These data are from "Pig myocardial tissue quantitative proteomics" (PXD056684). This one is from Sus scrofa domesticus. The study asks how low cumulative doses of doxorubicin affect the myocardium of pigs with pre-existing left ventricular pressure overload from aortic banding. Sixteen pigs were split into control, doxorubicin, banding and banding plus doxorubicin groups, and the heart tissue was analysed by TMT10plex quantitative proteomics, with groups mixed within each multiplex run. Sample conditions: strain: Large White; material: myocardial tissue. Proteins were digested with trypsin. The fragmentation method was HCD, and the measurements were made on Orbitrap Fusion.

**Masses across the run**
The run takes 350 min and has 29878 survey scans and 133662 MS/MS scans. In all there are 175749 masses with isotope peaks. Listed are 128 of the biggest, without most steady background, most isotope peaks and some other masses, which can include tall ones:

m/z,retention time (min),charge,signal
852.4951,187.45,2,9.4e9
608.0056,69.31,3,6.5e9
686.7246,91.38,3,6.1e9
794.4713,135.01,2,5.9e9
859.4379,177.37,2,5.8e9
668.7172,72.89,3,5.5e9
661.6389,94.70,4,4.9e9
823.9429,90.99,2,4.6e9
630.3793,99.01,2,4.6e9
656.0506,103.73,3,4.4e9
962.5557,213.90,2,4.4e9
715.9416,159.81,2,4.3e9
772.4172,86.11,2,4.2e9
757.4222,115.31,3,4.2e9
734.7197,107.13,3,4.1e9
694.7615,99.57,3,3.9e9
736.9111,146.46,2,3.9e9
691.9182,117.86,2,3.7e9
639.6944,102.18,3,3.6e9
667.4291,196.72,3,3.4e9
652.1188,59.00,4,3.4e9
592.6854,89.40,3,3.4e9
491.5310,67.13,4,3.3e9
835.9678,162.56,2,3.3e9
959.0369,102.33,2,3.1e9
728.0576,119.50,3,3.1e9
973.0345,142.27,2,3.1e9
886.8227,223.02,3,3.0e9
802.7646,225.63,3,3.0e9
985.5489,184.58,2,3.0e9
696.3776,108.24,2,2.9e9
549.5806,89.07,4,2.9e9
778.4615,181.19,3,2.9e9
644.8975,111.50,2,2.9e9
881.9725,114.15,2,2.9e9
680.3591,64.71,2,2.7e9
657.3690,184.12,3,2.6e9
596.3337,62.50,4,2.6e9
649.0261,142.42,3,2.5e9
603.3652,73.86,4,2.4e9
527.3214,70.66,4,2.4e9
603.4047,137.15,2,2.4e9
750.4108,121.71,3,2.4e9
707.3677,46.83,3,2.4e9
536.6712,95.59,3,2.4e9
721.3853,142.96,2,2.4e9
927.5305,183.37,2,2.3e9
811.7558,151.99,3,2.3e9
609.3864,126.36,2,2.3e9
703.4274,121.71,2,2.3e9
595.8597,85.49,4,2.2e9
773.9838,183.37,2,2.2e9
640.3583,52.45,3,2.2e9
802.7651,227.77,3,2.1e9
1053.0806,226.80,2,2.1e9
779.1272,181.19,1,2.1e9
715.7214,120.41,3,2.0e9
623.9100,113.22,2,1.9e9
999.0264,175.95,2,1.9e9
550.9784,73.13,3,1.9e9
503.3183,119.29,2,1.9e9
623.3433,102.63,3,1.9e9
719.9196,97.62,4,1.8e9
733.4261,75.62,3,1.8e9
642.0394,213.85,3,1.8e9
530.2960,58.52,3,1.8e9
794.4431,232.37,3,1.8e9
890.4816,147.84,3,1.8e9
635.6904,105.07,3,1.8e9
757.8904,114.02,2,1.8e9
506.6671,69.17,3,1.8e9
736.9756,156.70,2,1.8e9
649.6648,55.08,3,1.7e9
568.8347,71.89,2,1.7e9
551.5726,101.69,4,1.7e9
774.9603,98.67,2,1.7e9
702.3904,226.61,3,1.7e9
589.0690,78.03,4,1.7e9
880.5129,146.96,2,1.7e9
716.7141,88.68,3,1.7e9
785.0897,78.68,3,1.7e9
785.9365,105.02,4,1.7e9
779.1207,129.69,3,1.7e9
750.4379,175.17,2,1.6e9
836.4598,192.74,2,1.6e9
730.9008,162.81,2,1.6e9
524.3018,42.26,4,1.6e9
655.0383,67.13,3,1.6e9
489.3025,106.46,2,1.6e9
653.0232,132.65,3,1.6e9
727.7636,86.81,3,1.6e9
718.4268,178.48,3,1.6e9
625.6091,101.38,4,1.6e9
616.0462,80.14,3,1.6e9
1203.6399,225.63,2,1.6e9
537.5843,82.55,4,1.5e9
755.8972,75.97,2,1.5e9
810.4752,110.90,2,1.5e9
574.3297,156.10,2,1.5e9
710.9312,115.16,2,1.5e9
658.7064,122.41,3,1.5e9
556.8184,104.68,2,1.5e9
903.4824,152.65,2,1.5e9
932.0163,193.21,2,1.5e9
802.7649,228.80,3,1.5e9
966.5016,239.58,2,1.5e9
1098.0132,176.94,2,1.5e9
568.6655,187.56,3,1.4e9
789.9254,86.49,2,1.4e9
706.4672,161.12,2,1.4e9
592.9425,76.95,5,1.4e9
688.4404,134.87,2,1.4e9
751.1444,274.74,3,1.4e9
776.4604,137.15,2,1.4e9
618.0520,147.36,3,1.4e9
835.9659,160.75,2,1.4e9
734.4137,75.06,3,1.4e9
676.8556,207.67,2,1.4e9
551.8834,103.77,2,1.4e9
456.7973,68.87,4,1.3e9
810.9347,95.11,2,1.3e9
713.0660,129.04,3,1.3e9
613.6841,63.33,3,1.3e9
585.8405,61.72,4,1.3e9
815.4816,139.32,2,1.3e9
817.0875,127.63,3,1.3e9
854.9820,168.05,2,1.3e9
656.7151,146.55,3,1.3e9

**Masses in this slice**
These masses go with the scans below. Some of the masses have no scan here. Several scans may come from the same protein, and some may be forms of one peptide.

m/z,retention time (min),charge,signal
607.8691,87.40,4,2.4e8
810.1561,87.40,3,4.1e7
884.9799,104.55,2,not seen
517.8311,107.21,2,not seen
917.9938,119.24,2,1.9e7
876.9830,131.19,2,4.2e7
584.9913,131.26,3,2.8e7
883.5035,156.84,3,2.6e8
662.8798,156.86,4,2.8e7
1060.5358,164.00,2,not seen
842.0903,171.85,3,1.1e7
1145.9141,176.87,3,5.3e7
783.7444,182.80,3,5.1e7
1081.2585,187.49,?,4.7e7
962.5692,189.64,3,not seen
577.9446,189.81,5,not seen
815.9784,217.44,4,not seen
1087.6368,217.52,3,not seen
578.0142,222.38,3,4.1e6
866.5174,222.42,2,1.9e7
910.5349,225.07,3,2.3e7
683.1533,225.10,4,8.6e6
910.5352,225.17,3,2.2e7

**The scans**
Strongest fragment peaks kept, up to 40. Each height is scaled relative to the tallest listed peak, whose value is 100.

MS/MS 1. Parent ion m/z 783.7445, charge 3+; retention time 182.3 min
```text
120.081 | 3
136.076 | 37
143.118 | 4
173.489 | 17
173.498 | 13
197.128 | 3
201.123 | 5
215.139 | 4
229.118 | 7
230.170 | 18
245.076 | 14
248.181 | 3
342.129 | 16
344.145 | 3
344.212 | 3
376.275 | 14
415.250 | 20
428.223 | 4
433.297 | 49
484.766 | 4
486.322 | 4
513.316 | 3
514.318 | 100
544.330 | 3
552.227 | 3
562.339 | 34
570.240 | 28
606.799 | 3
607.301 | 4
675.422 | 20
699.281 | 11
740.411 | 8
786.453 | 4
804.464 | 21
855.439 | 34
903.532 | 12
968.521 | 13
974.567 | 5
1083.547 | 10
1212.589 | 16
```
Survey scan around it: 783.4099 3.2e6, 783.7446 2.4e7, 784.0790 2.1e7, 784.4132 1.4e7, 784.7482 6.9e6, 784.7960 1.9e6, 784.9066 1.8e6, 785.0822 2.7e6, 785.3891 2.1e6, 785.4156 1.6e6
Likeliest peptide: [+229.1629]-NAVPEDIDEYAVEIEGK[+229.1629]
Certainty: very high
Other contenders: none in contention
Peaks accounted for:
136.08,Imm-Y
197.13,int VP
201.12,int DI-CO
229.12,int DI
230.17,intact tag
245.08,int ED
342.13,int PED
344.15,int DID
344.21,b1
376.28,y1
415.25,b2
433.30,y2
486.32,a3
514.32,b3
544.33,y3-H2O
562.34,y3
570.24,int PEDID
675.42,y4
699.28,int PEDIDE
740.41,b5
786.45,y5-H2O
804.46,y5
855.44,b6
903.53,y6
968.52,b7
974.57,y7
1083.55,b8
1212.59,b9

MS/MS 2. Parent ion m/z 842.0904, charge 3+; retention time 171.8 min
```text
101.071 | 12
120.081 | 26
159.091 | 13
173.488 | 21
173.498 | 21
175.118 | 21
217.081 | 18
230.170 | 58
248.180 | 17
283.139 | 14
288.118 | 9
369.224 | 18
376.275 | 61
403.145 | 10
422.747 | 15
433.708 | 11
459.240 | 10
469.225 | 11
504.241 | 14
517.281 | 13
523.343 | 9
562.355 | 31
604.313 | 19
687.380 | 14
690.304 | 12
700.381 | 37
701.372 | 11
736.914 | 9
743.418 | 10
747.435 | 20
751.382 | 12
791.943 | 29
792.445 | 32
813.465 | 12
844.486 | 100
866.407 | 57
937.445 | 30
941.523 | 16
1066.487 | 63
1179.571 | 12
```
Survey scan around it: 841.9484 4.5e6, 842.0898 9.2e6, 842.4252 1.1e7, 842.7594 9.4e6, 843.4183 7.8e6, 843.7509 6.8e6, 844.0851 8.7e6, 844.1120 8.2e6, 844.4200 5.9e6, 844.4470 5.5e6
Likeliest peptide: [+229.1629]-ESASFDAEISEADVPGQWK[+229.1629]
Certainty: very high
Other contenders: none in contention
Peaks accounted for:
101.07,Imm-Q
120.08,Imm-F
159.09,Imm-W
217.08,int SE
230.17,intact tag
283.14,int PGQ
288.12,int SEA
376.28,y1
403.15,int SEAD
422.75,y5++
517.28,b3
562.36,y2
604.31,b4
747.44,y4
751.38,b5
844.49,y5
866.41,b6
937.45,b7
1066.49,b8
1179.57,b9

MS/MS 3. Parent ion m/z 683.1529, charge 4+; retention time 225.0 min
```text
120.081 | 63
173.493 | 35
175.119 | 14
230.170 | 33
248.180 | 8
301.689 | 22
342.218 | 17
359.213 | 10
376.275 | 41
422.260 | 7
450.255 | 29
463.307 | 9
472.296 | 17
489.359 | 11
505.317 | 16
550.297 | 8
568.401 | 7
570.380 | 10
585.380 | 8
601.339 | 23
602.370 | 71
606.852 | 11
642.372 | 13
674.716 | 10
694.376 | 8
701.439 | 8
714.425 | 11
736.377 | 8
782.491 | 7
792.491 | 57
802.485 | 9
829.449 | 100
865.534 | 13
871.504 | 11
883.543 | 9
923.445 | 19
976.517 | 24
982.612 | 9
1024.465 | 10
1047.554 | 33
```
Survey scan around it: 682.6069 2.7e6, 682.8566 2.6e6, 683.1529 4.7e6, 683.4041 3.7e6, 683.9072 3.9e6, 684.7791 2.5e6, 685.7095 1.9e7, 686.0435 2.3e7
Likeliest peptide: [+229.1629]-EIELDFAVPLK[+229.1629]DVTVPEK[+229.1629]
Certainty: very high
Other contenders: none in contention
Peaks accounted for:
120.08,Imm-F
230.17,intact tag
301.69,y3++
342.22,y4-H2O++
359.21,b1
376.28,y1
472.30,b2
505.32,y2
568.40,int PLK[+229.1629]
601.34,b3
602.37,y3
701.44,y4
714.43,b4
782.49,int PLK[+229.1629]DV
792.49,y10++
802.49,y5
829.45,b5
883.54,y6-H2O
976.52,b6
1047.55,b7

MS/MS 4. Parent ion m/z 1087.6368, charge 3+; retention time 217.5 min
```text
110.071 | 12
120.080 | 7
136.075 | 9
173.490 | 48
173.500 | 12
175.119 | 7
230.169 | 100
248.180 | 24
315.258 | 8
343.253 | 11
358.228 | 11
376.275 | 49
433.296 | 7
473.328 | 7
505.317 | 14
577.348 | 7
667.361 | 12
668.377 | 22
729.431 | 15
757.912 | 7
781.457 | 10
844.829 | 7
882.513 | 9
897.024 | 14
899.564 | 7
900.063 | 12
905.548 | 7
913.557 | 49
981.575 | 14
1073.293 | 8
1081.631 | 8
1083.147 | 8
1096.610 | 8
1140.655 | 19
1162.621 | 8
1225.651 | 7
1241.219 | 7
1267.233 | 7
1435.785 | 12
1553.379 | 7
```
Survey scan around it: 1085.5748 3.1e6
Likeliest peptide: [+229.1629]-LTLGDREVELLK[+229.1629]PIEDVTIYEK[+229.1629]
Certainty: very high
Other contenders: none in contention
Peaks accounted for:
136.08,Imm-Y
230.17,intact tag
315.26,a1
343.25,b1
376.28,y1
505.32,y2
668.38,y3
729.43,b5
781.46,y4
882.51,y5
897.02,y11++
913.56,b12++
981.58,y6
1081.63,precursor-H2O+++
1083.15,b15++
1096.61,y7
1140.66,b16++
1225.65,y8
1435.79,y10

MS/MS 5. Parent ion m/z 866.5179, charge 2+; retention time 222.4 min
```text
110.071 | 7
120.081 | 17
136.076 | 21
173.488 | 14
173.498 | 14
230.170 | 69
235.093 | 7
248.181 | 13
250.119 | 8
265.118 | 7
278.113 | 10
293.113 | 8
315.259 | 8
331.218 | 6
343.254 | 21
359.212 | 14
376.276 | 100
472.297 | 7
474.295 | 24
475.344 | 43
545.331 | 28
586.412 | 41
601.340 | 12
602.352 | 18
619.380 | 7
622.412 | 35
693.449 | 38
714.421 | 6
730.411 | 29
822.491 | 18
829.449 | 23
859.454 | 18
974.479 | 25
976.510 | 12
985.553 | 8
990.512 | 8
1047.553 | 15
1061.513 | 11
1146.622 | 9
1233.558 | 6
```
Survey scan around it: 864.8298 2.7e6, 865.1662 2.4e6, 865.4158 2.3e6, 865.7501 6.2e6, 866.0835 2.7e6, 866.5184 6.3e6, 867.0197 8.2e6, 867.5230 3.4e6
Relative to scan 3, this peptide measures about 997.56 Da lighter. Shared peaks include scan 3's b1, b2, b3, b4, b5, b6, b7 and y1.
Likeliest peptide: [+229.1629]-EIELDFAVPLK[+229.1629]
Certainty: very high
Other contenders: none in contention
Peaks accounted for:
120.08,Imm-F
230.17,intact tag
331.22,a1
359.21,b1
376.28,y1
472.30,b2
586.41,y3
601.34,b3
714.42,b4
829.45,b5
976.51,b6
1047.55,b7
1146.62,b8

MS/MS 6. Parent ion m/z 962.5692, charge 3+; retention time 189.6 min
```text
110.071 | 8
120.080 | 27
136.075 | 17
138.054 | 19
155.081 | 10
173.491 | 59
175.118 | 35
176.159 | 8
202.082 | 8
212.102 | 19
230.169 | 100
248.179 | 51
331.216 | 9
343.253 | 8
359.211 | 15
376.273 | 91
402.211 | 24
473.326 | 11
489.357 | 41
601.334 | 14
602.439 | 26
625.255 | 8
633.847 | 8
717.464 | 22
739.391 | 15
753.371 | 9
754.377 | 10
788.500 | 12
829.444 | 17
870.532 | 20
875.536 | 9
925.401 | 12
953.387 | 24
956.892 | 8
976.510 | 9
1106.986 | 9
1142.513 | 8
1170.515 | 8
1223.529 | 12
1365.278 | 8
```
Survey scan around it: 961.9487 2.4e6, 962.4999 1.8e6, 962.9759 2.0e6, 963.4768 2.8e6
Against scan 3, this peptide measures about 156.10 Da heavier. Recurring here: that scan's b1, b3, b5 and b6. Shifted by that mass, divided by the ion's charge: scan 3's y10++ to 870.53 (y11++ here).
Likeliest peptide: [+229.1629]-EIELDFAVPLK[+229.1629]DVTVPEK[+229.1629]R
Certainty: high
Other contenders: none in contention
Peaks accounted for:
120.08,Imm-F
175.12,y1
230.17,intact tag
331.22,y3++
359.21,b1
601.33,b3
829.44,b5
870.53,y11++
956.89,precursor-NH3+++
976.51,b6

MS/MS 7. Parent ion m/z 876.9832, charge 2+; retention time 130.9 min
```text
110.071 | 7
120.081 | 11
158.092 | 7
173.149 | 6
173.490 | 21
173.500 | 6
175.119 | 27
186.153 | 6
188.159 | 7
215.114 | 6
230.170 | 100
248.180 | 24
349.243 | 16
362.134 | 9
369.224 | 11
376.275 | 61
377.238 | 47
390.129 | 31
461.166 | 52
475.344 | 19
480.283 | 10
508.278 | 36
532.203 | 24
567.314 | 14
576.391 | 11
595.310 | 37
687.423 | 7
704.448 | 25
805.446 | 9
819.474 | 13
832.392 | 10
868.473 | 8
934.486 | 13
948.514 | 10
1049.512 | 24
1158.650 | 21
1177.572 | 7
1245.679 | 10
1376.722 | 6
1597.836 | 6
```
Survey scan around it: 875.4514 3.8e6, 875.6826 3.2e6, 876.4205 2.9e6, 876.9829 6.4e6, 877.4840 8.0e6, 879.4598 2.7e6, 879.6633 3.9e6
Likeliest peptide: [+229.1629]-FMSPLEDQTVK[+229.1629]
Certainty: very high
Other contenders: none in contention
Peaks accounted for:
120.08,Imm-F
230.17,intact tag
349.24,a1
376.28,y1
377.24,b1
475.34,y2
480.28,a2
508.28,b2
567.31,a3
576.39,y3
595.31,b3
687.42,y4-NH3
704.45,y4
805.45,b5
819.47,y5
868.47,precursor-NH3++
934.49,b6
948.51,y6
1049.51,b7
1158.65,y8
1177.57,b8
1245.68,y9
1376.72,y10

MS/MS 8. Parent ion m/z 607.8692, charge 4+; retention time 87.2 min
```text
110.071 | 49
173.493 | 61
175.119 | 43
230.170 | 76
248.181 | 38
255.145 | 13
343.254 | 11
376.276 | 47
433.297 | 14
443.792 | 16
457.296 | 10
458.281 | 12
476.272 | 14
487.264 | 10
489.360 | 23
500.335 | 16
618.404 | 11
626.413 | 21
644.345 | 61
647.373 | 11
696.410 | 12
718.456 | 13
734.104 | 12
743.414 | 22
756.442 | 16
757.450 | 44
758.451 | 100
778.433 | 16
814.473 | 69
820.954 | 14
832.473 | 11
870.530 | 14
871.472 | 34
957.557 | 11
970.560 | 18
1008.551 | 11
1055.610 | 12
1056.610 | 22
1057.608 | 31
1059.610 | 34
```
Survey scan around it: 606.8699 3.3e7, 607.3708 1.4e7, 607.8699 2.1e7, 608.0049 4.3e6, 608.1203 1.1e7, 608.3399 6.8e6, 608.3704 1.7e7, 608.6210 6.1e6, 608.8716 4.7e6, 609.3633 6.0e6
Likeliest peptide: [+229.1629]-LK[+229.1629]GELLRPSPTC[+57.0215]EIK[+229.1629]
Certainty: very high
Other contenders: none in contention
Peaks accounted for:
230.17,intact tag
343.25,b1
376.28,y1
443.79,b4++
489.36,y2
500.34,b5++
618.40,y3
626.41,b7-NH3++
647.37,b13+++
718.46,b9-NH3++
778.43,y4
970.56,b13++
Another precursor seems to contribute: [+229.1629]-VEADVAGHGQEVLIR [z=3] - y1 175.12, b2 458.28, b4 644.35, b5 743.41, y7 814.47, b7 871.47

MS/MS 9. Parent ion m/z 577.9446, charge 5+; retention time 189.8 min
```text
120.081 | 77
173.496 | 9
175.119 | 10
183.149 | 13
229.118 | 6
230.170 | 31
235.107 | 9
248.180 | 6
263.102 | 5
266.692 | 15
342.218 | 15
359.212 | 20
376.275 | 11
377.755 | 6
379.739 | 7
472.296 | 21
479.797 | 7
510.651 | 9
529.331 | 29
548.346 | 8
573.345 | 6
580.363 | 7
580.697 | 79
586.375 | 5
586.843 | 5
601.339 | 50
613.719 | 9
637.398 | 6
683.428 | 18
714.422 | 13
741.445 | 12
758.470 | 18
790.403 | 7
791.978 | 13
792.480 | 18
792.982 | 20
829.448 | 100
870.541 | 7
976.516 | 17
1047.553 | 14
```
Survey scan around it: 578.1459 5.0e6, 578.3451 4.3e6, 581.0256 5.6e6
Same neutral mass as scan 6, at another charge and at about the same time. Shared peaks include that scan's b1, b3, b5, b6, y1 and y11++.
Likeliest peptide: [+229.1629]-EIELDFAVPLK[+229.1629]DVTVPEK[+229.1629]R
Certainty: very high
Other contenders: none in contention
Peaks accounted for:
120.08,Imm-F
175.12,y1
229.12,int LD
230.17,intact tag
235.11,int DF-CO
263.10,int DF
266.69,y2++
359.21,b1
379.74,y4++
472.30,b2
479.80,y6++
510.65,y9+++
529.33,y7++
548.35,y10+++
573.35,a3
580.70,y11+++
586.38,int LK[+229.1629]D
586.84,y8++
601.34,b3
613.72,y12+++
637.40,y13+++
683.43,int PLK[+229.1629]D
714.42,b4
741.45,y4-NH3
758.47,y4
829.45,b5
870.54,y11++
976.52,b6
1047.55,b7

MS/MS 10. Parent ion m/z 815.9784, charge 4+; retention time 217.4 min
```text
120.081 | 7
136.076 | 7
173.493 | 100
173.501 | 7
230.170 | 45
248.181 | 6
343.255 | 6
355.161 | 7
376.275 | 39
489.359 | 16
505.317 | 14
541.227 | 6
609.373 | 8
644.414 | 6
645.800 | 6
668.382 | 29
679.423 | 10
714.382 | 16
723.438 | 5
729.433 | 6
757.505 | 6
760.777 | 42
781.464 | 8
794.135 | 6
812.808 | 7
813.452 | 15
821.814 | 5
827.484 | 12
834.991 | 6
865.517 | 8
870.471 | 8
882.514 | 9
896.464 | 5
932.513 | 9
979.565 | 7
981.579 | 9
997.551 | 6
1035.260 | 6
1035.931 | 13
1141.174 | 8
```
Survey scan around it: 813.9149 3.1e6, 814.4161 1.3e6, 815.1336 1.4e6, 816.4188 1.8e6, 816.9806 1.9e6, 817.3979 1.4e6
The same neutral mass as scan 4, at another charge and at about the same time. Shared peaks include scan 4's b1, b5, y1, y2, y3, y4, y5 and y6.
Likeliest peptide: [+229.1629]-LTLGDREVELLK[+229.1629]PIEDVTIYEK[+229.1629]
Certainty: high
Other contenders: none in contention
Peaks accounted for:
136.08,Imm-Y
230.17,intact tag
343.26,b1
376.28,y1
505.32,y2
609.37,b12+++
668.38,y3
679.42,b14+++
729.43,b5
760.78,b16+++
781.46,y4
827.48,b18+++
882.51,y5
981.58,y6
997.55,b7-NH3
Another precursor seems to contribute: [+229.1629]-C[+57.0215]APGVVGPAEADIDFDIIK[+229.1629] [z=3] - y2 489.36, b5 714.38, b6 813.45, b7 870.47, y6 979.57

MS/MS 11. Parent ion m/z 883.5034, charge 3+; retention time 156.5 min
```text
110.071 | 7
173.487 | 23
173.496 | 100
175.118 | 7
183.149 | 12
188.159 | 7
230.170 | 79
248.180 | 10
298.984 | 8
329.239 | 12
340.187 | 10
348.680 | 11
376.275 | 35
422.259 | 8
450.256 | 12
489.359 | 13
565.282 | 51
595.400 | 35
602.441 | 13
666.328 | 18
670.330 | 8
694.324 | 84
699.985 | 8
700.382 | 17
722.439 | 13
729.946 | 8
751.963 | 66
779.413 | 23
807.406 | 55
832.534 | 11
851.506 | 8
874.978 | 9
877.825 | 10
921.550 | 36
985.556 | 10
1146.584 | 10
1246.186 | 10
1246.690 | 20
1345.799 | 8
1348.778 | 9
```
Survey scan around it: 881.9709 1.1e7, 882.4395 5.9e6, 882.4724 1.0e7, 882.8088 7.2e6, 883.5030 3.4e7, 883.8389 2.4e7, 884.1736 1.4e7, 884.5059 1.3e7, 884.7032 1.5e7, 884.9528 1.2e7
Likeliest peptide: [+229.1629]-GYDEIPLEPTDK[+229.1629]TEILK[+229.1629]
Certainty: very high
Other contenders: none in contention
Peaks accounted for:
230.17,intact tag
340.19,int EIP
376.28,y1
422.26,a2
450.26,b2
489.36,y2
565.28,b3
595.40,y6++
602.44,y3
666.33,a4
694.32,b4
751.96,y9++
779.41,a5
807.41,b5
832.53,y5
877.83,precursor-NH3+++
921.55,y12++
1146.58,b8

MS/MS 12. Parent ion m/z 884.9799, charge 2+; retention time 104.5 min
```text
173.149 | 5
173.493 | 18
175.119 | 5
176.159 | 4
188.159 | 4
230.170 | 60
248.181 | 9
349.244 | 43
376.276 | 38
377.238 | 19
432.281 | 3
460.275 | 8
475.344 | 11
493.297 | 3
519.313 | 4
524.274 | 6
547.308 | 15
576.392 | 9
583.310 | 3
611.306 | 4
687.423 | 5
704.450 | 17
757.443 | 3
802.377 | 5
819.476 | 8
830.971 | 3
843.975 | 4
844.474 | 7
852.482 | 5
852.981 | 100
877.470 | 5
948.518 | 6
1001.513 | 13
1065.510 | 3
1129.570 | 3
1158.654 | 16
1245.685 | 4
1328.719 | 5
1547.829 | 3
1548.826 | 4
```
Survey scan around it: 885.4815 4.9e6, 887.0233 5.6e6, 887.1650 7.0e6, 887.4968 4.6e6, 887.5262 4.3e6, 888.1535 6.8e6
Against scan 7, this peptide measures about 15.99 Da heavier. Recurring here: scan 7's y1, y2, y3, y4, y5, y6, y8 and y9. Shifted by that mass: scan 7's b2 to 524.27, b3 to 611.31, b7 to 1065.51.
Likeliest peptide: [+229.1629]-FM[+15.9949]SPLEDQTVK[+229.1629]
Certainty: very high
Other contenders: none in contention
Peaks accounted for:
230.17,intact tag
349.24,a1
376.28,y1
377.24,b1
460.28,b2-CH4SO
475.34,y2
524.27,b2
547.31,b3-CH4SO
576.39,y3
583.31,a3
611.31,b3
687.42,y4-NH3
704.45,y4
757.44,b5-CH4SO
819.48,y5
852.98,precursor-CH4SO++
948.52,y6
1001.51,b7-CH4SO
1065.51,b7
1129.57,b8-CH4SO
1158.65,y8
1245.69,y9
1328.72,y10-CH4SO

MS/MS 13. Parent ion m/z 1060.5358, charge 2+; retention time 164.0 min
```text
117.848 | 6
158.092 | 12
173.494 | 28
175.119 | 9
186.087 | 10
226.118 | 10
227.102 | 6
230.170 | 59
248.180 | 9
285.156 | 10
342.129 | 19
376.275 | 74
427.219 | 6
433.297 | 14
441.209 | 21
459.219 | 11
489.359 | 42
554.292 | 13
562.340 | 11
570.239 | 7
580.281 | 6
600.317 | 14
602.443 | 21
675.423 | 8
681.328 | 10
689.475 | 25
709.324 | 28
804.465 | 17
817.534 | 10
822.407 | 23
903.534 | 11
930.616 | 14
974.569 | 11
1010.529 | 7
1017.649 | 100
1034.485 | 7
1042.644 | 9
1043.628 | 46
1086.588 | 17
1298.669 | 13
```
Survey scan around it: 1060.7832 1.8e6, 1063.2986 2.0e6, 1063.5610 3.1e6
Relative to scan 1, this peptide measures about 229.15 Da lighter. Recurring here: that scan's y1, y2, y3, y4, y5, y6 and y7. Moved by the same mass: that scan's b3 to 285.16.
Likeliest peptide: NAVPEDIDEYAVEIEGK[+229.1629]
Certainty: very high
Other contenders: none in contention
Peaks accounted for:
158.09,a2
186.09,b2
230.17,intact tag
285.16,b3
342.13,int PED
376.28,y1
433.30,y2
562.34,y3
570.24,int PEDID
675.42,y4
804.47,y5
903.53,y6
974.57,y7

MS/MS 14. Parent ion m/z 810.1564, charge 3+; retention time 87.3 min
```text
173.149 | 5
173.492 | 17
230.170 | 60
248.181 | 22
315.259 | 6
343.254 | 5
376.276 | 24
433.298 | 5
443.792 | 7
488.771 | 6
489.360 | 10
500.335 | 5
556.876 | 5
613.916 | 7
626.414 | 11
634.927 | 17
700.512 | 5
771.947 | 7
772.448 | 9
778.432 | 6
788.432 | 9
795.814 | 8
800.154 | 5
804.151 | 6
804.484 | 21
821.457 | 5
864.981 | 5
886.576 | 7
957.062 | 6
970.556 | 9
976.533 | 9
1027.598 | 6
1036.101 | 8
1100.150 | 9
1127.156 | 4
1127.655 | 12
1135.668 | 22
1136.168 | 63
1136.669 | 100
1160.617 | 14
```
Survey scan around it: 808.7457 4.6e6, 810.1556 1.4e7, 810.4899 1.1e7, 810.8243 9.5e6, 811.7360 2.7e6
Same neutral mass as scan 8, in a different charge state and at about the same time. The peaks in common include scan 8's b1, b4++, b5++, b13++, y1, y2 and y4.
Likeliest peptide: [+229.1629]-LK[+229.1629]GELLRPSPTC[+57.0215]EIK[+229.1629]
Certainty: very high
Other contenders: none in contention
Peaks accounted for:
230.17,intact tag
315.26,a1
343.25,b1
376.28,y1
443.79,b4++
488.77,y6++
489.36,y2
500.34,b5++
556.88,b6++
626.41,b7-NH3++
634.93,b7++
700.51,b2
771.95,y11++
772.45,y11++ 13C
778.43,y4
804.15,precursor-H2O+++
804.48,precursor-NH3+++
864.98,y13++
886.58,b4
970.56,b13++
976.53,y6
1160.62,y8

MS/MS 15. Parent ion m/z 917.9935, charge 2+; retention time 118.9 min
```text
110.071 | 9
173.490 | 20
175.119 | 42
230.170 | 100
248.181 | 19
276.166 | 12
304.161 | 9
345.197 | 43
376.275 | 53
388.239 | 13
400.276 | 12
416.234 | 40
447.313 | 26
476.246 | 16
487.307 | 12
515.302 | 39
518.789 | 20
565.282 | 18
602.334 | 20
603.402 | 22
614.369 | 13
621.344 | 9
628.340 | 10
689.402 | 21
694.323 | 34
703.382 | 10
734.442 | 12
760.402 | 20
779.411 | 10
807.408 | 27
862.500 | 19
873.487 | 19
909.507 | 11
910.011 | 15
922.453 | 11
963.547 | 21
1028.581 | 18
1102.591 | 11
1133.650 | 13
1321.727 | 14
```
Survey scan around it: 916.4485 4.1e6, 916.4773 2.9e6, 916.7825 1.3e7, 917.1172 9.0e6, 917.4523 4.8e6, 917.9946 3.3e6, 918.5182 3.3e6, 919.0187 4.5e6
Relative to scan 11, the neutral mass is about 813.52 Da lighter. Recurring here: that scan's b3, b4, b5 and y1.
Likeliest peptide: [+229.1629]-GYDEIPLEPTDK[+229.1629]
Certainty: high
Other contenders: none in contention
Peaks accounted for:
230.17,intact tag
376.28,y1
565.28,b3
689.40,y4
694.32,b4
779.41,a5
807.41,b5
1028.58,y7
Another precursor seems to contribute: [+229.1629]-DAVSTGLTGAMGVAK[+229.1629] [z=2] - b2 416.23, y2 447.31, b3 515.30, b4 602.33, y4 603.40, b5 703.38, y5 734.44, b6 760.40, y7 862.50, b7 873.49, y8 963.55, b10 1102.59, y10 1133.65, y12 1321.73

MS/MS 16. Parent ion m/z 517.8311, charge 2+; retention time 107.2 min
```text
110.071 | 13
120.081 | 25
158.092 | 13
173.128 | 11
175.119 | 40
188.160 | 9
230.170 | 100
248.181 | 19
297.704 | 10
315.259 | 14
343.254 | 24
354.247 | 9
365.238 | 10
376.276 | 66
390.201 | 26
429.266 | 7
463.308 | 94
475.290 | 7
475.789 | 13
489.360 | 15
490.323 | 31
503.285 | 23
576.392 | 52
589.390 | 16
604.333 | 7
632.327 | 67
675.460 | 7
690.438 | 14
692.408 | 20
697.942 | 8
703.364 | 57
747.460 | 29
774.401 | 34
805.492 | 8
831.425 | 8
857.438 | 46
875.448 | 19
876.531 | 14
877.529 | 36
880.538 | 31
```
Likeliest peptide: [+229.1629]-LFVTGIR
Certainty: very high
Other contenders: none in contention
Peaks accounted for:
120.08,Imm-F
158.09,y1-NH3
175.12,y1
230.17,intact tag
315.26,a1
343.25,b1
490.32,b2
589.39,b3
690.44,b4
692.41,y6
747.46,b5

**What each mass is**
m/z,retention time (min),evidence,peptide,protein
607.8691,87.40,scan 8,[+229.1629]-LK[+229.1629]GELLRPSPTC[+57.0215]EIK[+229.1629],Titin (A0A8D1CN76)
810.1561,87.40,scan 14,[+229.1629]-LK[+229.1629]GELLRPSPTC[+57.0215]EIK[+229.1629],Titin (A0A8D1CN76)
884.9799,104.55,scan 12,[+229.1629]-FM[+15.9949]SPLEDQTVK[+229.1629],Titin (A0A8D1CN76)
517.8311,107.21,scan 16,[+229.1629]-LFVTGIR,Titin (A0A8D1CN76)
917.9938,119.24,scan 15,[+229.1629]-GYDEIPLEPTDK[+229.1629],Titin (A0A8D1CN76)
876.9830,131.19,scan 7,[+229.1629]-FMSPLEDQTVK[+229.1629],Titin (A0A8D1CN76)
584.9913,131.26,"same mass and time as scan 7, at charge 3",[+229.1629]-FMSPLEDQTVK[+229.1629],Titin (A0A8D1CN76)
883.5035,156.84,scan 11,[+229.1629]-GYDEIPLEPTDK[+229.1629]TEILK[+229.1629],Titin (A0A8D1CN76)
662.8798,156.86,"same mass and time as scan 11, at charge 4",[+229.1629]-GYDEIPLEPTDK[+229.1629]TEILK[+229.1629],Titin (A0A8D1CN76)
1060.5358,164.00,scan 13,NAVPEDIDEYAVEIEGK[+229.1629],Titin (A0A8D1CN76)
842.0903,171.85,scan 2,[+229.1629]-ESASFDAEISEADVPGQWK[+229.1629],Titin (A0A8D1CN76)
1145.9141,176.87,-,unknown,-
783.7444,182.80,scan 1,[+229.1629]-NAVPEDIDEYAVEIEGK[+229.1629],Titin (A0A8D1CN76)
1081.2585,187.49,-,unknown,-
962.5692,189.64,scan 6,[+229.1629]-EIELDFAVPLK[+229.1629]DVTVPEK[+229.1629]R,Titin (A0A8D1CN76)
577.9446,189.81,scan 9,[+229.1629]-EIELDFAVPLK[+229.1629]DVTVPEK[+229.1629]R,Titin (A0A8D1CN76)
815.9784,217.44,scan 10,[+229.1629]-LTLGDREVELLK[+229.1629]PIEDVTIYEK[+229.1629],Titin (A0A8D1CN76)
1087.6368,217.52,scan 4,[+229.1629]-LTLGDREVELLK[+229.1629]PIEDVTIYEK[+229.1629],Titin (A0A8D1CN76)
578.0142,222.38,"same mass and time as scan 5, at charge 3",[+229.1629]-EIELDFAVPLK[+229.1629],Titin (A0A8D1CN76)
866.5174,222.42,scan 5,[+229.1629]-EIELDFAVPLK[+229.1629],Titin (A0A8D1CN76)
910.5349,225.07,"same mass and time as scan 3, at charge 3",[+229.1629]-EIELDFAVPLK[+229.1629]DVTVPEK[+229.1629],Titin (A0A8D1CN76)
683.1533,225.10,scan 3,[+229.1629]-EIELDFAVPLK[+229.1629]DVTVPEK[+229.1629],Titin (A0A8D1CN76)
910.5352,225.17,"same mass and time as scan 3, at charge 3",[+229.1629]-EIELDFAVPLK[+229.1629]DVTVPEK[+229.1629],Titin (A0A8D1CN76)

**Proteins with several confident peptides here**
- Scans 1, 2, 3, 4, 5, 6, 7, 8, 9, 10, 11, 12, 13, 14, 15 and 16: 11 peptides of Titin (A0A8D1CN76). These scans cover residues 4938-4954, 4965-4981, 4987-5042, 5080-5098, 5164-5170 and 5173-5183 of its 27023 residues.